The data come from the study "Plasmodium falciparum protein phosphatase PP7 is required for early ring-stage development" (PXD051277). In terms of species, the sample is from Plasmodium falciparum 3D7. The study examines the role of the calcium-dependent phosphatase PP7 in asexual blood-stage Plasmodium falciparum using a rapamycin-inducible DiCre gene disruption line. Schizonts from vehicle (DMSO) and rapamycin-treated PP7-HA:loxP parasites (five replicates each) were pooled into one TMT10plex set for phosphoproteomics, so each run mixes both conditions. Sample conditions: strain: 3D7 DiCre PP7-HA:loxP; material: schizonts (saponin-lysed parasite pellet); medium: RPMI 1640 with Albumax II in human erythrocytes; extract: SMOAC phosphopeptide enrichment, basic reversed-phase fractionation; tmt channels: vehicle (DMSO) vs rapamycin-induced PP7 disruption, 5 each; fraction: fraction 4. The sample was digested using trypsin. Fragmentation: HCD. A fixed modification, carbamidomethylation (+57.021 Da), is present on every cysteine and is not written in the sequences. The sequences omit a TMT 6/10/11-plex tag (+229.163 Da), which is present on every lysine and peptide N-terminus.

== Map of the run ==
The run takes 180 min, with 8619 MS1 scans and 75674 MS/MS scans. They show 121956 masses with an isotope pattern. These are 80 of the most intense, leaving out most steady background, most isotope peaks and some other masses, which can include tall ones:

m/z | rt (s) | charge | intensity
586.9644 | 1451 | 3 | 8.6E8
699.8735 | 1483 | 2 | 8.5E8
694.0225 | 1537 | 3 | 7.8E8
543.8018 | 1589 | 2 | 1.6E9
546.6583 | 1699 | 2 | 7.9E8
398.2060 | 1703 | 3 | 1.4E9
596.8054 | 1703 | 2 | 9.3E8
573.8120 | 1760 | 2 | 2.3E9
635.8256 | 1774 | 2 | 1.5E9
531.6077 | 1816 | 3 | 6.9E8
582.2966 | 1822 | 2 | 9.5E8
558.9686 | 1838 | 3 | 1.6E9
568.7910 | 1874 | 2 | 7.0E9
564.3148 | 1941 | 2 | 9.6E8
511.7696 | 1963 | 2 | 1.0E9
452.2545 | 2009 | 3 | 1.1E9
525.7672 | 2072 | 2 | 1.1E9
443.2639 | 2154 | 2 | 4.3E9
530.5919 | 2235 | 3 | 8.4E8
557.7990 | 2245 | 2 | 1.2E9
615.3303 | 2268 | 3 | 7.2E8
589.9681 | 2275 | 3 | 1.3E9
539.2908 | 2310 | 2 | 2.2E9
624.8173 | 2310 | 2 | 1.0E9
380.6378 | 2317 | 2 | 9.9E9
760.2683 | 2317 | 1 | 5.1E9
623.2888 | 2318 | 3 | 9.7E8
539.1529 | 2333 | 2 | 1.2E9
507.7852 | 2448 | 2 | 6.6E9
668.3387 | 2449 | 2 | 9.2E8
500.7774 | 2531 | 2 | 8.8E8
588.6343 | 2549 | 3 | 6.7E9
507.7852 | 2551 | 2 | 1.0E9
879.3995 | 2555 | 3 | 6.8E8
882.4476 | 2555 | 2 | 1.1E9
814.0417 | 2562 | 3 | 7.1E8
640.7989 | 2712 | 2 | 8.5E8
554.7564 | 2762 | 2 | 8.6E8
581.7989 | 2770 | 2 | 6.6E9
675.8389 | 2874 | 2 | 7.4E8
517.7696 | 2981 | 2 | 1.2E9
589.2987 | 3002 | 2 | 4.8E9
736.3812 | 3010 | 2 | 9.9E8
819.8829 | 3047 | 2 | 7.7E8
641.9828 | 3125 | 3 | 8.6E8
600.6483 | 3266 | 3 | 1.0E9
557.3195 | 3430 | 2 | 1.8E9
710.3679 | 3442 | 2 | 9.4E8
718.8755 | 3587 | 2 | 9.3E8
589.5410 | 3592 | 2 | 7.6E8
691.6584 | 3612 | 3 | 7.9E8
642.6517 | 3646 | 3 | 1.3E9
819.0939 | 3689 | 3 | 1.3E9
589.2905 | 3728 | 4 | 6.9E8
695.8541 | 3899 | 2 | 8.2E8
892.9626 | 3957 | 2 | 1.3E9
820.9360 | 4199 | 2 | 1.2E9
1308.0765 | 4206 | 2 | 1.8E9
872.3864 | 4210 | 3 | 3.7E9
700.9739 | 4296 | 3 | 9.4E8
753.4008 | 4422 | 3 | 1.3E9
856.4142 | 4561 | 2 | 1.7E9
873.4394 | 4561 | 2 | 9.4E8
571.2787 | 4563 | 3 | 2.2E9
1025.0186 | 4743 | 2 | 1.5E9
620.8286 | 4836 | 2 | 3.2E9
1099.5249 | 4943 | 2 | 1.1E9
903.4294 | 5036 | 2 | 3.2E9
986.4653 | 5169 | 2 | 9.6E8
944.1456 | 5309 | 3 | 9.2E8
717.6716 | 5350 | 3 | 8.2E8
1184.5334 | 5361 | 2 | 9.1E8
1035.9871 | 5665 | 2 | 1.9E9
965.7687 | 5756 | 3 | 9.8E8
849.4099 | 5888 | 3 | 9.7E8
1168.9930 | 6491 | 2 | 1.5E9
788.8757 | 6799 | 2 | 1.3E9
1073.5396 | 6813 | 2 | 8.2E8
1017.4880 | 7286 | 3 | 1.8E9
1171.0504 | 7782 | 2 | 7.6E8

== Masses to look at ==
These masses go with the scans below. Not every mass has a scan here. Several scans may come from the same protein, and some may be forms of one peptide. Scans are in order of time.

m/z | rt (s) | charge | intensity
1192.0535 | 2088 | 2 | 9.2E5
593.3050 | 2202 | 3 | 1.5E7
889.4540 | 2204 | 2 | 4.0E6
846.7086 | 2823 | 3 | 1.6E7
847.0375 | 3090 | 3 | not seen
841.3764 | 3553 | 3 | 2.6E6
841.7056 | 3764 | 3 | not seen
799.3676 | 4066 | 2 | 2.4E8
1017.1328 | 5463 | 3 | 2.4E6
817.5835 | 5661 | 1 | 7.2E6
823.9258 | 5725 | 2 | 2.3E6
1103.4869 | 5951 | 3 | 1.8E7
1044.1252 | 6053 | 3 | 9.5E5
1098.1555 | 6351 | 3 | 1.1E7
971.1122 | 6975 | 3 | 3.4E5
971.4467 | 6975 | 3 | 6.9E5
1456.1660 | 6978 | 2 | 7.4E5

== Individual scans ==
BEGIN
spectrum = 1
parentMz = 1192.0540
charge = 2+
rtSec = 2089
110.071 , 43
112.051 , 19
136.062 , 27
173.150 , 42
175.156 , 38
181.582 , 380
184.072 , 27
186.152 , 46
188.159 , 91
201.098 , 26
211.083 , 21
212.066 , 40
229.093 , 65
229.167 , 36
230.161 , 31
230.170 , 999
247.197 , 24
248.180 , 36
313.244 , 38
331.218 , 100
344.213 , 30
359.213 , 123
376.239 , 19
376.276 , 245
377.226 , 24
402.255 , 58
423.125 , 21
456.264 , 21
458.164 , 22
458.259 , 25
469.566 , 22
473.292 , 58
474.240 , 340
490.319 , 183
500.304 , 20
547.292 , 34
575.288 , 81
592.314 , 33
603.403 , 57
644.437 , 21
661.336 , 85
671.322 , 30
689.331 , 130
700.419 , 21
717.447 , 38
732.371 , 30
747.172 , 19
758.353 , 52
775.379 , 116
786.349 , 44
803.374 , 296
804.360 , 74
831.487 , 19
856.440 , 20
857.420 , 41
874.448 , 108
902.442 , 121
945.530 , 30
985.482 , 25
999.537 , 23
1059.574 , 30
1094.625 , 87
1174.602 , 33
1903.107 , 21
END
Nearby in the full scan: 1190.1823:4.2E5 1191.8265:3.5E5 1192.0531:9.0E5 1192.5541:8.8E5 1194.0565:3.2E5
Assignment: EDTNNVM(ox)CDNNNNINK
Estimated confidence: 99%
Protein: Zinc finger protein, putative (PF3D7_1433400, Q8ILC9)
Peak assignments:
230.17: cleaved tag
474.24: b2
803.37: b5
376.28: y1
490.32: y2
689.33: b4
359.21: b1
902.44: b6
775.38: a5
874.45: a6
331.22: a1
661.34: a4
575.29: b3
473.29: y2-NH3
603.40: y3
786.35: b5-NH3
717.45: y4
547.29: a3
1174.60: y8
671.32: b4-H2O
945.53: y6
1059.57: y7
985.48: b7-CH4SO
458.16: int(DNNN)
700.42: y4-NH3
831.49: y5

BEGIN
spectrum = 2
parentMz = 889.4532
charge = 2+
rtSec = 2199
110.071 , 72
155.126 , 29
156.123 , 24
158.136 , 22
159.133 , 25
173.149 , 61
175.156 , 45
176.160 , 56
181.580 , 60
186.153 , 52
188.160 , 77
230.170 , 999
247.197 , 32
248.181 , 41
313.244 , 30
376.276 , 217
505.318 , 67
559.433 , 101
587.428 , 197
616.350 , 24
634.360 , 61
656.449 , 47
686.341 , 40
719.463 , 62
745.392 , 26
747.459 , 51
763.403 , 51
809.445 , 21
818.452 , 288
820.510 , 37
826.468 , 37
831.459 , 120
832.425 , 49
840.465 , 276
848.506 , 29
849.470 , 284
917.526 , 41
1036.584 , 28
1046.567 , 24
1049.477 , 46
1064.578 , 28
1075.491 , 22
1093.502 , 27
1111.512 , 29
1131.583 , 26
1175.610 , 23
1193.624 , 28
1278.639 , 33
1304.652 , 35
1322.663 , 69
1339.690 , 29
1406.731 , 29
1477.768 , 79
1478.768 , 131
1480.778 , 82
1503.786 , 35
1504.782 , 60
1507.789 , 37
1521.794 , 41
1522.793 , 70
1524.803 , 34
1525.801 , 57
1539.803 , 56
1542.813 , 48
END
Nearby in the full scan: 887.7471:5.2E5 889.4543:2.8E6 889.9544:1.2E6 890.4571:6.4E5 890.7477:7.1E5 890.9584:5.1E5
Assignment: KCTS(ph)EEEK
Estimated confidence: 99%
Protein: Zinc finger protein, putative (PF3D7_1433400, Q8ILC9)
Peak assignments:
230.17: cleaved tag
840.47: parent-H3PO4 2+
376.28: y1
587.43: b1
559.43: a1
505.32: y2
719.46: a2
634.36: y3
747.46: b2
763.40: y4
832.43: y5-H3PO4
917.53: b4-H3PO4
820.51: a3
1304.65: b7-H3PO4
848.51: b3
1093.50: y7-H3PO4
745.39: y4-H2O
1046.57: b5-H3PO4
616.35: y3-H2O
1175.61: b6-H3PO4

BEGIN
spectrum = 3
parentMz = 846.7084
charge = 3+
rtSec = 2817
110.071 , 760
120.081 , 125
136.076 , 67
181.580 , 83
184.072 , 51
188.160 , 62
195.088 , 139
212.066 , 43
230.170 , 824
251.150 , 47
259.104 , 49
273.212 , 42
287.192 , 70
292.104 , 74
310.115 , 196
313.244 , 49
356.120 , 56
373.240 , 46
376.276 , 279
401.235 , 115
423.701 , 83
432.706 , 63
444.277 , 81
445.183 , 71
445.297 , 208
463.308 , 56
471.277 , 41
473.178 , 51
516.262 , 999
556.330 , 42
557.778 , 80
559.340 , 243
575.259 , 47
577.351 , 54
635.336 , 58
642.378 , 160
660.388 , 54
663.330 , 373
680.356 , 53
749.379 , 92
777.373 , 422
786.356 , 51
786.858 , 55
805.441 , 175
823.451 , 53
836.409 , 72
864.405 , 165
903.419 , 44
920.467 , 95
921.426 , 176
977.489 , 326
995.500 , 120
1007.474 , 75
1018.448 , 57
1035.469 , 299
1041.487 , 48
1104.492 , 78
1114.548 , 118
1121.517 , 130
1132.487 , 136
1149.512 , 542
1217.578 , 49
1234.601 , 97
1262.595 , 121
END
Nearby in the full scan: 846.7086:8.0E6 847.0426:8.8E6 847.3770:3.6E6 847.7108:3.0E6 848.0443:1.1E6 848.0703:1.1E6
Assignment: GNDFNSGNNIHGDYM(ox)NS(ph)K
Estimated confidence: 95%
Protein: Zinc finger protein, putative (PF3D7_1433400, Q8ILC9)
Peak assignments:
516.26: b3
230.17: cleaved tag
110.07: immonium H
1149.51: b9
777.37: b5
663.33: b4
1035.47: b8
376.28: y1
559.34: y3-H3PO4
445.30: y2-H3PO4
310.12: int(HGD)
921.43: b7
864.41: b6
195.09: int(HG)
1132.49: b9-NH3
1121.52: a9
120.08: immonium F
1262.60: b10
401.24: b2
1234.60: a10
749.38: a5
1007.47: a8
836.41: a6
287.19: b1
136.08: immonium Y
635.34: a4
1018.45: b8-NH3
786.86: b13 2+ iso1
786.36: b13 2+
473.18: int(HGDY)
259.10: int(NSG)
1041.49: y7-H3PO4
251.15: int(IH)
373.24: a2
903.42: b7-H2O

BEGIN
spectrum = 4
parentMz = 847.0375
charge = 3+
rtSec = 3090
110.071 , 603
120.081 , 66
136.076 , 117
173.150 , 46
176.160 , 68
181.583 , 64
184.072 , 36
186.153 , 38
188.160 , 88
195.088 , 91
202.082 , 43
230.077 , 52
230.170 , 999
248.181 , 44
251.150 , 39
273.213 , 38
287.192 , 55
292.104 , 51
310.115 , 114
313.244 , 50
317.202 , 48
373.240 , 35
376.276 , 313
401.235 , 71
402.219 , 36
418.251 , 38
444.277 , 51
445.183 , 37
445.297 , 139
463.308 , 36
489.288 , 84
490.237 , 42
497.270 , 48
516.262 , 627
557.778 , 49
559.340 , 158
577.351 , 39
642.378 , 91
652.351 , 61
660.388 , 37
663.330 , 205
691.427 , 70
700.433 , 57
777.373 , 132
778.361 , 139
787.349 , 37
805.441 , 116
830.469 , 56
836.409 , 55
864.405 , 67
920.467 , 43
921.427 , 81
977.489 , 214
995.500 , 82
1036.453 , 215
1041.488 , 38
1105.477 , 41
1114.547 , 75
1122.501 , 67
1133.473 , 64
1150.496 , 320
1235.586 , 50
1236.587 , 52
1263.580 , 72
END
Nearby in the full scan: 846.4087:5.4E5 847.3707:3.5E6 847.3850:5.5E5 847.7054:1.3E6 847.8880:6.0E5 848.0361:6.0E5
Relative to scan 3, this peptide measures about 0.99 Da heavier. Shared peaks include that scan's b1, b2, b3, b4, b5, b6, b7 and y1. Shifted by that mass: scan 3's b8 to 1036.45, b9 to 1150.50, b10 to 1263.58.
Assignment: GNDFNSGN(deam)NIHGDY(ph)M(ox)NSK
Estimated confidence: 80%
Protein: Zinc finger protein, putative (PF3D7_1433400, Q8ILC9), if the peptide is right
Peak assignments:
230.17: cleaved tag
516.26: b3
110.07: immonium H
1150.50: b9
376.28: y1
1036.45: b8
663.33: b4
559.34: y3-H2O
445.30: y2-H2O
777.37: b5
136.08: immonium Y
310.12: int(HGD)
195.09: int(HG)
921.43: b7
1263.58: b10
401.24: b2
1122.50: a9
864.41: b6
120.08: immonium F
1133.47: b9-NH3
287.19: b1
836.41: a6
1236.59: a10 iso1
230.08: int(ND)
1235.59: a10
202.08: int(NS)
577.35: y3
251.15: int(IH)
660.39: y4-CH4SO
463.31: y2
184.07: int(NS-H2O)
373.24: a2

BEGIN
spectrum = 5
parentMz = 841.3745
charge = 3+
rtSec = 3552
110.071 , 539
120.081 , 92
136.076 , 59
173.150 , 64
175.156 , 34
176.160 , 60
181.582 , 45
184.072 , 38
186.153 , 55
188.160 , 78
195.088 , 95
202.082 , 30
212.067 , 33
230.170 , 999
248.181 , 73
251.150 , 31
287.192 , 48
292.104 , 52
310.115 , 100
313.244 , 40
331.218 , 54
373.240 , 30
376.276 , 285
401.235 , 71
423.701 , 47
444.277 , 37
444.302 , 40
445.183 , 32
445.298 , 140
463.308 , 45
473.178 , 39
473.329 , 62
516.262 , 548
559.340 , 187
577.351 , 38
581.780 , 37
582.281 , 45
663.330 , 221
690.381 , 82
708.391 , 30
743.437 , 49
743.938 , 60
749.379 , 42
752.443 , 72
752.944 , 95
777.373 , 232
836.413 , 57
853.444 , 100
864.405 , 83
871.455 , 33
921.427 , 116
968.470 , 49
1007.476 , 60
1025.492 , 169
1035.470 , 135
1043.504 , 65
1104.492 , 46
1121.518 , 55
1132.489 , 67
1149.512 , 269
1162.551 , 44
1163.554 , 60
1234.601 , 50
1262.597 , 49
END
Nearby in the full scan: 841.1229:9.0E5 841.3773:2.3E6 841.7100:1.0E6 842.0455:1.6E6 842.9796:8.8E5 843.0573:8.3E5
Compared with scan 3, this peptide measures about 16.00 Da lighter. Shared peaks include scan 3's b4, b5, b6, b7, b8, b9, b10 and y1.
Assignment: GNDFNSGNNIHGDYMNS(ph)K
Estimated confidence: 99%
Protein: Zinc finger protein, putative (PF3D7_1433400, Q8ILC9)
Peak assignments:
230.17: cleaved tag
516.26: b3
110.07: immonium H
376.28: y1
1149.51: b9
777.37: b5
663.33: b4
559.34: y3-H3PO4
1025.49: y7-H3PO4
445.30: y2-H3PO4
1035.47: b8
921.43: b7
853.44: y5-H3PO4
310.12: int(HGD)
195.09: int(HG)
120.08: immonium F
864.41: b6
690.38: y4-H3PO4
401.24: b2
1132.49: b9-NH3
1007.48: a8
1163.55: y8-H3PO4 iso1
136.08: immonium Y
836.41: a6
1121.52: a9
1234.60: a10
1262.60: b10
968.47: y6-H3PO4
287.19: b1
582.28: y8-H3PO4 2+ iso1
1162.55: y8-H3PO4
749.38: a5
473.18: int(HGDY)
184.07: int(NS-H2O)
581.78: y8-H3PO4 2+
251.15: int(IH)
373.24: a2
202.08: int(NS)

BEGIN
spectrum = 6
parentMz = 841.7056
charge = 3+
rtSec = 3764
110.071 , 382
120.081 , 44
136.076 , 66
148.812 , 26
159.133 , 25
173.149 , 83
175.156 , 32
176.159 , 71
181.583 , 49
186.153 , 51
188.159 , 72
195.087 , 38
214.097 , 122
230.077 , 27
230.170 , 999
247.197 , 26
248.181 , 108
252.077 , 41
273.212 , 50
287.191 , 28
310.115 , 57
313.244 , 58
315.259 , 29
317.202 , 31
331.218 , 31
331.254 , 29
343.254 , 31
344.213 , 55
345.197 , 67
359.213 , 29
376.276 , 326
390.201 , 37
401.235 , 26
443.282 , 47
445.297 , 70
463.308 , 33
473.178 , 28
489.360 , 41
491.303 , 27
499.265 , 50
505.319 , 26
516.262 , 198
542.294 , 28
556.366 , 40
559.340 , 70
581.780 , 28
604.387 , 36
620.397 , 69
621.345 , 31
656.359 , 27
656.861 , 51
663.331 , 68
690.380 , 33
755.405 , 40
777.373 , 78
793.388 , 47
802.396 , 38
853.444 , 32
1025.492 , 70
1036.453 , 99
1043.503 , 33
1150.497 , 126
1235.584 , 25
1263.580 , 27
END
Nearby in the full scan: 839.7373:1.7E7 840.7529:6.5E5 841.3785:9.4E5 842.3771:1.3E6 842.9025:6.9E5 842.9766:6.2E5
Assignment: GNDFNSGN(deam)NIHGDY(ph)MNSK
Estimated confidence: 40%
Not ruled out: GNDFNSGNNIHGDYMNS(ph)K isolated at M+1, 20%
Protein: Zinc finger protein, putative (PF3D7_1433400, Q8ILC9), if the peptide is right
Peak assignments for the first candidate:
230.17: cleaved tag
110.07: immonium H
376.28: y1
516.26: b3
1150.50: b9
1036.45: b8
777.37: b5
445.30: y2-H2O
559.34: y3-H2O
663.33: b4
136.08: immonium Y
310.12: int(HGD)
120.08: immonium F
463.31: y2
690.38: y4-H2O
287.19: b1
1263.58: b10
401.24: b2
1235.58: a10

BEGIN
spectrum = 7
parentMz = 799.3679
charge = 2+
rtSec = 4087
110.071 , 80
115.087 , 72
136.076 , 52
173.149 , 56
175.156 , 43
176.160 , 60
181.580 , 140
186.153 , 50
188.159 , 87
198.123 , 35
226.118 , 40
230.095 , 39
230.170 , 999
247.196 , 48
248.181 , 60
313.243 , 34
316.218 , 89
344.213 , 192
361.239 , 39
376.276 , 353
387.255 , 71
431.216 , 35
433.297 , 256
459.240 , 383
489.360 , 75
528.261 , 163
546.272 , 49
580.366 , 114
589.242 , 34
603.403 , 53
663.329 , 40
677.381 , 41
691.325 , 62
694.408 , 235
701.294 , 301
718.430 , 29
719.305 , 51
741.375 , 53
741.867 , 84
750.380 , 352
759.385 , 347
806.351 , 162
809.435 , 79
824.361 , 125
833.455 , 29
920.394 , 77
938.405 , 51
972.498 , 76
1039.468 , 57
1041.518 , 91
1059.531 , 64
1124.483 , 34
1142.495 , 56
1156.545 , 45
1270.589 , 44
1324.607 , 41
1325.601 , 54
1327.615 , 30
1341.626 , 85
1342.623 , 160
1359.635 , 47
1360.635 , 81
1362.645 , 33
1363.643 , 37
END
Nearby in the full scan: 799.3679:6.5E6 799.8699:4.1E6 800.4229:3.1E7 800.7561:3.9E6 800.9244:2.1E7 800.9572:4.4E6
Assignment: NDS(ph)YDNFGK
Estimated confidence: 99%
Protein: Zinc finger protein, putative (PF3D7_1433400, Q8ILC9)
Peak assignments:
230.17: cleaved tag
459.24: b2
376.28: y1
750.38: parent-H3PO4 2+
433.30: y2
694.41: y4
344.21: b1
528.26: b3-H3PO4
806.35: b5-H3PO4
580.37: y3
1041.52: y7-H3PO4
316.22: a1
809.44: y5
920.39: b6-H3PO4
972.50: y6
691.33: b4-H3PO4
136.08: immonium Y
1156.55: y8-H3PO4
677.38: y4-NH3
1124.48: b8-H3PO4

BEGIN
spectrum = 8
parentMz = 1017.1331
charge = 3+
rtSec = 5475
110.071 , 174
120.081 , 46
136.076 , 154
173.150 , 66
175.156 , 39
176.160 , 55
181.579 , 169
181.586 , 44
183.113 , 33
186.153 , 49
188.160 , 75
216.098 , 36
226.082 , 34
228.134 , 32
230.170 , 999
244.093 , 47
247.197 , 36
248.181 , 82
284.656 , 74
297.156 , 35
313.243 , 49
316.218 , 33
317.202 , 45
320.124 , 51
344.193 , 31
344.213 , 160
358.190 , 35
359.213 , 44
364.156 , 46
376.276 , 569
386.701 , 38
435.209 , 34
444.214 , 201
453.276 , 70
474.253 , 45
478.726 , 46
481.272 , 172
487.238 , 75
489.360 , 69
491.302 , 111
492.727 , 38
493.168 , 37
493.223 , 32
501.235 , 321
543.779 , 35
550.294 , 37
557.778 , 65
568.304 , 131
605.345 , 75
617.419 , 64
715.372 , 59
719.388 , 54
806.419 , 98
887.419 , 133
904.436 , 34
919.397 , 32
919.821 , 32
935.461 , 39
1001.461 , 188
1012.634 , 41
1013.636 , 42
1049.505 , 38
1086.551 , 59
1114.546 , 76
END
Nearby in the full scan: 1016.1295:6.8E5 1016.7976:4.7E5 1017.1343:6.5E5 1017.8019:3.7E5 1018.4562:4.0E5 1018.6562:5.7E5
Assignment: NHSFGDNIISY(ph)SLNENESNNDK
Estimated confidence: 45%
Not ruled out: NHSFGDNIIS(ph)YSLNENESNNDK, 30%; NHSFGDNIISYS(ph)LNENESNNDK, 25%
Protein: Zinc finger protein, putative (PF3D7_1433400, Q8ILC9)
Peak assignments for the first candidate:
230.17: cleaved tag
376.28: y1
501.24: b7 2+
444.21: b6 2+
1001.46: b7
110.07: immonium H
481.27: b2
344.21: b1
136.08: immonium Y
887.42: b6
568.30: b3
491.30: y2
806.42: y5
1114.55: b8
605.35: y3
284.66: b3 2+
453.28: a2
557.78: b8 2+
1086.55: a8
715.37: b4
719.39: y4
320.12: int(FGD)
244.09: int(NE)
120.08: immonium F
935.46: y6
386.70: b5 2+
1049.51: y7
492.73: b7-NH3 2+
550.29: b3-H2O
216.10: int(NE-CO)
358.19: b4 2+
435.21: b6-H2O 2+
226.08: int(NE-H2O)
316.22: a1
228.13: int(NI)

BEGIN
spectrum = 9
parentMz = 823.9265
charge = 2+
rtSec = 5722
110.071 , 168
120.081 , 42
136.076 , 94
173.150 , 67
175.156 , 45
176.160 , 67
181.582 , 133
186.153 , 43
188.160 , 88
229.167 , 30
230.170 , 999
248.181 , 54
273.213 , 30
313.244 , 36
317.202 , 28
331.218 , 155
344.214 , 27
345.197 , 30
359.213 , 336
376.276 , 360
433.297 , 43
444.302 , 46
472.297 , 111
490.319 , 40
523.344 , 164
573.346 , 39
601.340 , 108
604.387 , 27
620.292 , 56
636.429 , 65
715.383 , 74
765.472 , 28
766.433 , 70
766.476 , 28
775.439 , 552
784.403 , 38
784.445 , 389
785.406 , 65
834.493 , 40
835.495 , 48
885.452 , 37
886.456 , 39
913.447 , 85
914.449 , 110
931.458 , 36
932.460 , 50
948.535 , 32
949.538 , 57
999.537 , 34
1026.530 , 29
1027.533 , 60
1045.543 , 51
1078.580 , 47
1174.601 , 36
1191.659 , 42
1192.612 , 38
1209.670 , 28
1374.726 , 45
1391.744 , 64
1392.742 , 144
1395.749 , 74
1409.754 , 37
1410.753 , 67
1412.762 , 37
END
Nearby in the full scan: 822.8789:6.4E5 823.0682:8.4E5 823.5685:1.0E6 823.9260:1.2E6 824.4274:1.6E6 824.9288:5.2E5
Assignment: ELENS(ph)EIFK
Estimated confidence: 99%
Protein: Zinc finger protein, putative (PF3D7_1433400, Q8ILC9)
Peak assignments:
230.17: cleaved tag
376.28: y1
359.21: b1
523.34: y2
331.22: a1
472.30: b2
601.34: b3
913.45: b6-H3PO4
715.38: b4
636.43: y3
444.30: a2
120.08: immonium F
834.49: y5-H3PO4
573.35: a3
784.40: b5-H3PO4
948.54: y6-H3PO4
1026.53: b7-H3PO4
765.47: y4

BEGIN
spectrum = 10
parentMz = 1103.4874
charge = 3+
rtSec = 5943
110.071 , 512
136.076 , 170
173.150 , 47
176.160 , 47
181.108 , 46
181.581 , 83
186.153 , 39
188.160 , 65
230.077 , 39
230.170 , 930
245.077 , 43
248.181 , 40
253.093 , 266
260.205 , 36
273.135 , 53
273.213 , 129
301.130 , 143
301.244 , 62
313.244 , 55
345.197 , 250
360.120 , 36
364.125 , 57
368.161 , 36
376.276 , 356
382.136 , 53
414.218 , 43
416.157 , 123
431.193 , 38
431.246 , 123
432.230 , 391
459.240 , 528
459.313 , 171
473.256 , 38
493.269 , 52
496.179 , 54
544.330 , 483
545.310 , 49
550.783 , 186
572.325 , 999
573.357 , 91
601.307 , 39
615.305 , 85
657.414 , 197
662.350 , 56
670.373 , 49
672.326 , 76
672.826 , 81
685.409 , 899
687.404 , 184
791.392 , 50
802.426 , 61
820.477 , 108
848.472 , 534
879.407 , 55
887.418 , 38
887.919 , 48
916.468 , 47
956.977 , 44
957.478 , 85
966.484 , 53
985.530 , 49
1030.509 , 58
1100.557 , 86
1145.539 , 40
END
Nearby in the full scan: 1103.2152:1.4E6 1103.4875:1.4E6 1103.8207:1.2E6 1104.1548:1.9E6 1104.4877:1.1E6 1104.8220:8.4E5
Assignment: DNLIYHDENVS(ph)FDIDDNNDNNM(ox)K
Estimated confidence: 99%
Protein: Zinc finger protein, putative (PF3D7_1433400, Q8ILC9)
Peak assignments:
572.33: b3
230.17: cleaved tag
685.41: b4
848.47: b5
459.24: b2
110.07: immonium H
544.33: a3
376.28: y1
253.09: int(HD)
345.20: b1
657.41: a4
550.78: b7 2+
687.40: y4-CH4SO
459.31: y2-CH4SO
136.08: immonium Y
301.13: int(YH)
416.16: int(YHD)
431.25: a2
820.48: a5
573.36: y3-CH4SO
1100.56: b7
615.31: b8 2+
672.83: b9 2+ iso1
672.33: b9 2+
802.43: y5-CH4SO
1030.51: y7-CH4SO
364.13: int(HDE-H2O)
496.18: int(HDEN)
382.14: int(HDE)
273.14: int(YH-CO)
493.27: b6 2+
985.53: b6
887.92: b13-H3PO4 2+ iso1
916.47: y6-CH4SO
245.08: int(DE)
1145.54: y8-CH4SO
230.08: int(DN)
887.42: b13-H3PO4 2+

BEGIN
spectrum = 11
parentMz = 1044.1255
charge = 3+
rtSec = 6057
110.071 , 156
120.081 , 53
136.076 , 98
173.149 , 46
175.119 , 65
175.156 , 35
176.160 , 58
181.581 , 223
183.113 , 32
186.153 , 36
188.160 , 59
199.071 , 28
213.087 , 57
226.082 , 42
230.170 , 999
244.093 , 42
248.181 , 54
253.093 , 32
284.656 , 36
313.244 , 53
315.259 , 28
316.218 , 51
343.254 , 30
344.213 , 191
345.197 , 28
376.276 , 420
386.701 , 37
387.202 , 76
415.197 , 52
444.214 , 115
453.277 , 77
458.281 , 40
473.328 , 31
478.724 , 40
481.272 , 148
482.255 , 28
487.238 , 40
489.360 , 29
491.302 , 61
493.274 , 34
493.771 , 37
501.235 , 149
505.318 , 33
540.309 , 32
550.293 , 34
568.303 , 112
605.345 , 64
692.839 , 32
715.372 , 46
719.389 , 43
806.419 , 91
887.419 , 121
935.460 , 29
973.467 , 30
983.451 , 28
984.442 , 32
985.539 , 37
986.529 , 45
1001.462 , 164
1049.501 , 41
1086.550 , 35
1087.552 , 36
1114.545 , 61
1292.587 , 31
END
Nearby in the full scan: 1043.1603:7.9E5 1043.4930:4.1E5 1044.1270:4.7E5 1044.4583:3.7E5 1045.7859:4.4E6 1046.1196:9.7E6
Assignment: NHSFGDNIIS(ph)YS(ph)LNENESNNDK isolated at M+1
Estimated confidence: 35%
Not ruled out: NHSFGDNIISY(ph)S(ph)LNENESNNDK isolated at M+1, 30%; NHSFGDNIIS(ph)Y(ph)SLNENESNNDK isolated at M+1, 30%
Protein: Zinc finger protein, putative (PF3D7_1433400, Q8ILC9)
Peak assignments for the first candidate:
230.17: cleaved tag
376.28: y1
344.21: b1
1001.46: b7
110.07: immonium H
501.24: b7 2+
481.27: b2
887.42: b6
444.21: b6 2+
568.30: b3
136.08: immonium Y
806.42: y5
453.28: a2
387.20: b5 2+ iso1
605.35: y3
1114.55: b8
491.30: y2
120.08: immonium F
316.22: a1
715.37: b4
719.39: y4
226.08: int(NE-H2O)
244.09: int(NE)
1049.50: y7
386.70: b5 2+
284.66: b3 2+
1087.55: a8 iso1
1086.55: a8
550.29: b3-H2O
984.44: b7-NH3
540.31: a3
1292.59: y9
973.47: a7
935.46: y6
983.45: b7-H2O

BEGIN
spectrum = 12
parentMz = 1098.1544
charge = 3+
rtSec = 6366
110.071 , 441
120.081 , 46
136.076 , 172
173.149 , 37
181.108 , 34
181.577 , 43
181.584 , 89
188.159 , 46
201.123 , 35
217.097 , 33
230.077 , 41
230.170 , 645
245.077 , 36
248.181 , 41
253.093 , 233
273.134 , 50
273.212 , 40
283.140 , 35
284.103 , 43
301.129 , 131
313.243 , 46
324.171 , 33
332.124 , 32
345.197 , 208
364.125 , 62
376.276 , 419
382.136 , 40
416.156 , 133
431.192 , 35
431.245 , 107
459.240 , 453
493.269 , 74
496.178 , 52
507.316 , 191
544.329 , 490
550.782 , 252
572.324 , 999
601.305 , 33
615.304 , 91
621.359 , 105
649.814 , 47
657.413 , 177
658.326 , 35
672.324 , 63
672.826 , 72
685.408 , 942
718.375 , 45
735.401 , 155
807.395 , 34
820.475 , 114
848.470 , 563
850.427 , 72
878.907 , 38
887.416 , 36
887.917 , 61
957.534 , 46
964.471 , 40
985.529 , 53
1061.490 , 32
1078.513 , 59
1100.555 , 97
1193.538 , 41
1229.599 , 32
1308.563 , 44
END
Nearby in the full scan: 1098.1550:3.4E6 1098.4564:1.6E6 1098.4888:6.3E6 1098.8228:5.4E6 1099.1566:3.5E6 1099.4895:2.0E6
Compared with scan 10, this peptide measures about 16.00 Da lighter. Recurring here: that scan's b5, b6, b6 2+, b7, b7 2+, b8 2+, b9 2+ and y1.
Assignment: DNLIYHDENVS(ph)FDIDDNNDNNMK
Estimated confidence: 99%
Protein: Zinc finger protein, putative (PF3D7_1433400, Q8ILC9)
Peak assignments:
572.32: b3
685.41: b4
230.17: cleaved tag
848.47: b5
544.33: a3
459.24: b2
110.07: immonium H
376.28: y1
550.78: b7 2+
253.09: int(HD)
345.20: b1
507.32: y2
657.41: a4
136.08: immonium Y
735.40: y4
416.16: int(YHD)
301.13: int(YH)
820.48: a5
431.25: a2
621.36: y3
1100.56: b7
615.30: b8 2+
493.27: b6 2+
850.43: y5
672.83: b9 2+ iso1
672.32: b9 2+
364.13: int(HDE-H2O)
887.92: b13-H3PO4 2+ iso1
1078.51: y7
985.53: b6
496.18: int(HDEN)
273.13: int(YH-CO)
957.53: a6
120.08: immonium F
718.38: y4-NH3
1308.56: y9
1193.54: y8
230.08: int(DN)
964.47: y6
382.14: int(HDE)
887.42: b13-H3PO4 2+
245.08: int(DE)
1229.60: b8
1061.49: y7-NH3

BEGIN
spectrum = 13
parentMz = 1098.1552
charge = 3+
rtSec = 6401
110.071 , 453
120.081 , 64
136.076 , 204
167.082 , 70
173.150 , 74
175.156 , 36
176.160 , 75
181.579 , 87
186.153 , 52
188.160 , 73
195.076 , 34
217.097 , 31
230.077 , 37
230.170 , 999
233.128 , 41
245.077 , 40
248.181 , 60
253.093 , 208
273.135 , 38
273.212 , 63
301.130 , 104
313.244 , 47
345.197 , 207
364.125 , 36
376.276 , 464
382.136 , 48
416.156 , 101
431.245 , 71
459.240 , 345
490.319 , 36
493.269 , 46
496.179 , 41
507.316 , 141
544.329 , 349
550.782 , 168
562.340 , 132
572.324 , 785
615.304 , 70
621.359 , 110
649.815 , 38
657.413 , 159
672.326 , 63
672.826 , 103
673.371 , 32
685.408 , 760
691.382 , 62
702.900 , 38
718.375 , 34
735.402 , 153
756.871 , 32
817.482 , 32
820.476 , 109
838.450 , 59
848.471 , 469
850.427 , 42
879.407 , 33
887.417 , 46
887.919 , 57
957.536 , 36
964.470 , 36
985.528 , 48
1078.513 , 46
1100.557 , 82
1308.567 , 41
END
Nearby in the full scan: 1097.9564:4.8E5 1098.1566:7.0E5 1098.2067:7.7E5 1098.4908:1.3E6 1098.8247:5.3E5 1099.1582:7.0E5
Same precursor as scan 12. Shared peaks include scan 12's y1, y2, y3, y4, y5, y6, y7 and y9.
Assignment: DNLIYHDENVS(ph)FDIDDNNDNNMK
Estimated confidence: 99%
Protein: Zinc finger protein, putative (PF3D7_1433400, Q8ILC9)
Peak assignments:
230.17: cleaved tag
572.32: b3
685.41: b4
848.47: b5
376.28: y1
110.07: immonium H
544.33: a3
459.24: b2
253.09: int(HD)
345.20: b1
136.08: immonium Y
550.78: b7 2+
657.41: a4
735.40: y4
507.32: y2
621.36: y3
820.48: a5
301.13: int(YH)
672.83: b9 2+ iso1
416.16: int(YHD)
1100.56: b7
431.25: a2
615.30: b8 2+
120.08: immonium F
672.33: b9 2+
887.92: b13-H3PO4 2+ iso1
382.14: int(HDE)
985.53: b6
1078.51: y7
887.42: b13-H3PO4 2+
493.27: b6 2+
850.43: y5
1308.57: y9
496.18: int(HDEN)
245.08: int(DE)
273.14: int(YH-CO)
230.08: int(DN)
364.13: int(HDE-H2O)
957.54: a6
964.47: y6
718.38: y4-NH3

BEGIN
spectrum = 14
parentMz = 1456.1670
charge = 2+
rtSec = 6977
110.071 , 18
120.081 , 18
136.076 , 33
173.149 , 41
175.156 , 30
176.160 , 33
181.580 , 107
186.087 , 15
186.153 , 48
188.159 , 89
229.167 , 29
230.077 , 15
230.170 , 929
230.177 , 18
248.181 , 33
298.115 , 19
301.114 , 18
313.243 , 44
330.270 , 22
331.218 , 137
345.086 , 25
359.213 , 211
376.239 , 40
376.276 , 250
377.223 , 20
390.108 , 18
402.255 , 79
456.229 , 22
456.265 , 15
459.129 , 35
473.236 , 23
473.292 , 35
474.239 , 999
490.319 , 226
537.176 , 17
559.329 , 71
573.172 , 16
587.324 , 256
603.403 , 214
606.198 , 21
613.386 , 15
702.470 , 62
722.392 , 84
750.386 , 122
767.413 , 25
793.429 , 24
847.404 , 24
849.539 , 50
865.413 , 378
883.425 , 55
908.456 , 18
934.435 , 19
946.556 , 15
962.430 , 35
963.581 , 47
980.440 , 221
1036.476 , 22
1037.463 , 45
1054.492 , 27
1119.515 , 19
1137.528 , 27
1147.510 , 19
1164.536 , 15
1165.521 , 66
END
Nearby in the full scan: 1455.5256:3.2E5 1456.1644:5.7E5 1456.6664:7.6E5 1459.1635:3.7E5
Assignment: EDLYDN(deam)GQINNS(ph)CDNFVLNK
Estimated confidence: 90%
Protein: Zinc finger protein, putative (PF3D7_1433400, Q8ILC9)
Peak assignments:
474.24: b2
230.17: cleaved tag
865.41: b5
587.32: b3
376.28: y1
490.32: y2
980.44: b6
603.40: y3
359.21: b1
331.22: a1
750.39: b4
722.39: a4
559.33: a3
1165.52: b8
702.47: y4
849.54: y5
963.58: y6
1037.46: b7
962.43: b6-H2O
473.29: y2-NH3
136.08: immonium Y
1137.53: a8
847.40: b5-H2O
456.23: b2-H2O
1147.51: b8-H2O
390.11: int(CDN)
301.11: int(N(deam)GQ)
120.08: immonium F
537.18: int(CDNF)
946.56: y6-NH3
186.09: int(GQ)
230.08: int(DN)

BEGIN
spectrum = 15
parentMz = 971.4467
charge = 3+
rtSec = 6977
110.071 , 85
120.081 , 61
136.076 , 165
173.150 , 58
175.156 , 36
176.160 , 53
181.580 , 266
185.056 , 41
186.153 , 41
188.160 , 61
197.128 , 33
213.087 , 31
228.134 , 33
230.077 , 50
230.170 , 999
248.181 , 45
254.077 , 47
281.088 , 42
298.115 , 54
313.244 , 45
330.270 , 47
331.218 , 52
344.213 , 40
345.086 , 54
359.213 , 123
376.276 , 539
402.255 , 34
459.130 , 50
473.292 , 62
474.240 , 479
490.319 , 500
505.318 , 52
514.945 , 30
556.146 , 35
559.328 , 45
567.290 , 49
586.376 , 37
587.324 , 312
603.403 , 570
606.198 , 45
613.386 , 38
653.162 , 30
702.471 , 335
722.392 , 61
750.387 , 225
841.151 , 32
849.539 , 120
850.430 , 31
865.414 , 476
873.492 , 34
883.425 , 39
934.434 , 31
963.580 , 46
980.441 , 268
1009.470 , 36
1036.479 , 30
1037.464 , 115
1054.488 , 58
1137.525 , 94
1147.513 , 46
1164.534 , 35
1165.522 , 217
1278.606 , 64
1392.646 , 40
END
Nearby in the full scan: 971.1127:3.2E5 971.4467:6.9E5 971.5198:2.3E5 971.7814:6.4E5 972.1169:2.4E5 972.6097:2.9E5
Assignment: EDLYDN(deam)GQINNS(ph)CDNFVLNK isolated at M+1
Estimated confidence: 90%
Protein: Zinc finger protein, putative (PF3D7_1433400, Q8ILC9)
Peak assignments:
230.17: cleaved tag
603.40: y3
376.28: y1
490.32: y2
474.24: b2
865.41: b5
702.47: y4
587.32: b3
980.44: b6
750.39: b4
1165.52: b8
136.08: immonium Y
359.21: b1
849.54: y5
1037.46: b7
1137.53: a8
1278.61: b9
473.29: y2-NH3
722.39: a4
120.08: immonium F
331.22: a1
230.08: int(DN)
1147.51: b8-H2O
963.58: y6
559.33: a3
1392.65: b10
586.38: y3-NH3
1009.47: a7
228.13: int(IN)

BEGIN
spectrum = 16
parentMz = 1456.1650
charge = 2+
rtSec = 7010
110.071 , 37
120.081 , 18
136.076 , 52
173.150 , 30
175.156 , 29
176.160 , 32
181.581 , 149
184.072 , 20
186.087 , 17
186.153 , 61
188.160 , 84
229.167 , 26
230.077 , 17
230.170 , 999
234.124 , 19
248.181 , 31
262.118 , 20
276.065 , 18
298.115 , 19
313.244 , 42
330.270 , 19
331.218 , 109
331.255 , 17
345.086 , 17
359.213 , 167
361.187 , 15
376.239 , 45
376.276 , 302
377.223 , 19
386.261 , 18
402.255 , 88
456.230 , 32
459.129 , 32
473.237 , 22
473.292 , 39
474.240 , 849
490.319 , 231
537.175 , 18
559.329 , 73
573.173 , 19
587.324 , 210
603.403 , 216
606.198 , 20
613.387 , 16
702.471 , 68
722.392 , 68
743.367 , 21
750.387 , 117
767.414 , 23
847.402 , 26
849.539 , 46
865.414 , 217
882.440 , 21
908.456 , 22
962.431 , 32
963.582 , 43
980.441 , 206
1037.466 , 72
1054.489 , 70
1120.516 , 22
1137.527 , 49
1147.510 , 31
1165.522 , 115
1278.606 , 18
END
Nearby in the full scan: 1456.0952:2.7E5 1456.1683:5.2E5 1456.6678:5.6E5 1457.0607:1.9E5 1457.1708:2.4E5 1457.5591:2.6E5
The same precursor as scan 14. Shared peaks include that scan's b7, b8, y1, y2, y3, y4, y5 and y6.
Assignment: EDLYDN(deam)GQINNS(ph)CDNFVLNK
Estimated confidence: 90%
Protein: Zinc finger protein, putative (PF3D7_1433400, Q8ILC9)
Peak assignments:
230.17: cleaved tag
474.24: b2
376.28: y1
490.32: y2
865.41: b5
603.40: y3
587.32: b3
980.44: b6
359.21: b1
750.39: b4
1165.52: b8
331.22: a1
559.33: a3
1037.47: b7
702.47: y4
722.39: a4
136.08: immonium Y
1137.53: a8
849.54: y5
963.58: y6
473.29: y2-NH3
456.23: b2-H2O
962.43: b6-H2O
1147.51: b8-H2O
847.40: b5-H2O
262.12: int(NF)
234.12: int(NF-CO)
120.08: immonium F
1278.61: b9
276.07: int(CD)
537.18: int(CDNF)
230.08: int(DN)
186.09: int(GQ)
361.19: int(NFV)

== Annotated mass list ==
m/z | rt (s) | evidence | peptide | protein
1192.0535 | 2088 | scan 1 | EDTNNVM(ox)CDNNNNINK | Zinc finger protein, putative (Q8ILC9)
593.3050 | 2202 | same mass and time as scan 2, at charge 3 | KCTS(ph)EEEK | Zinc finger protein, putative (Q8ILC9)
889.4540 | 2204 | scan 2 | KCTS(ph)EEEK | Zinc finger protein, putative (Q8ILC9)
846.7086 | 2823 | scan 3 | GNDFNSGNNIHGDYM(ox)NS(ph)K | Zinc finger protein, putative (Q8ILC9)
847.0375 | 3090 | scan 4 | GNDFNSGN(deam)NIHGDY(ph)M(ox)NSK (uncertain) | Zinc finger protein, putative (Q8ILC9), if the peptide is right
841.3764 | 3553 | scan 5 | GNDFNSGNNIHGDYMNS(ph)K | Zinc finger protein, putative (Q8ILC9)
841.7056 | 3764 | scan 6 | GNDFNSGN(deam)NIHGDY(ph)MNSK (only a guess) | Zinc finger protein, putative (Q8ILC9), if the peptide is right
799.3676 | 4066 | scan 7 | NDS(ph)YDNFGK | Zinc finger protein, putative (Q8ILC9)
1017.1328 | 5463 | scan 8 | NHSFGDNIISY(ph)SLNENESNNDK (site uncertain) | Zinc finger protein, putative (Q8ILC9)
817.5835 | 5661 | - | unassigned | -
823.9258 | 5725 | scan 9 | ELENS(ph)EIFK | Zinc finger protein, putative (Q8ILC9)
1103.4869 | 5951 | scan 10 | DNLIYHDENVS(ph)FDIDDNNDNNM(ox)K | Zinc finger protein, putative (Q8ILC9)
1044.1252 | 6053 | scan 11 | NHSFGDNIIS(ph)YS(ph)LNENESNNDK isolated at M+1 (site uncertain) | Zinc finger protein, putative (Q8ILC9)
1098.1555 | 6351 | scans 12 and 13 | DNLIYHDENVS(ph)FDIDDNNDNNMK | Zinc finger protein, putative (Q8ILC9)
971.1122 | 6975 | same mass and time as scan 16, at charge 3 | EDLYDN(deam)GQINNS(ph)CDNFVLNK | Zinc finger protein, putative (Q8ILC9)
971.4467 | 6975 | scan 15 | EDLYDN(deam)GQINNS(ph)CDNFVLNK isolated at M+1 | Zinc finger protein, putative (Q8ILC9)
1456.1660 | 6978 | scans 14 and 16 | EDLYDN(deam)GQINNS(ph)CDNFVLNK | Zinc finger protein, putative (Q8ILC9)

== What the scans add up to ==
- Scans 1, 2, 3, 5, 7, 8, 9, 10, 11, 12, 13, 14, 15 and 16: 8 peptides of Zinc finger protein, putative (PF3D7_1433400, Q8ILC9). These scans cover residues 4289-4304, 4704-4725, 4738-4757, 4824-4873, 4877-4885 and 4926-4933 of its 5757 residues. Scans 4 and 6 may belong here too.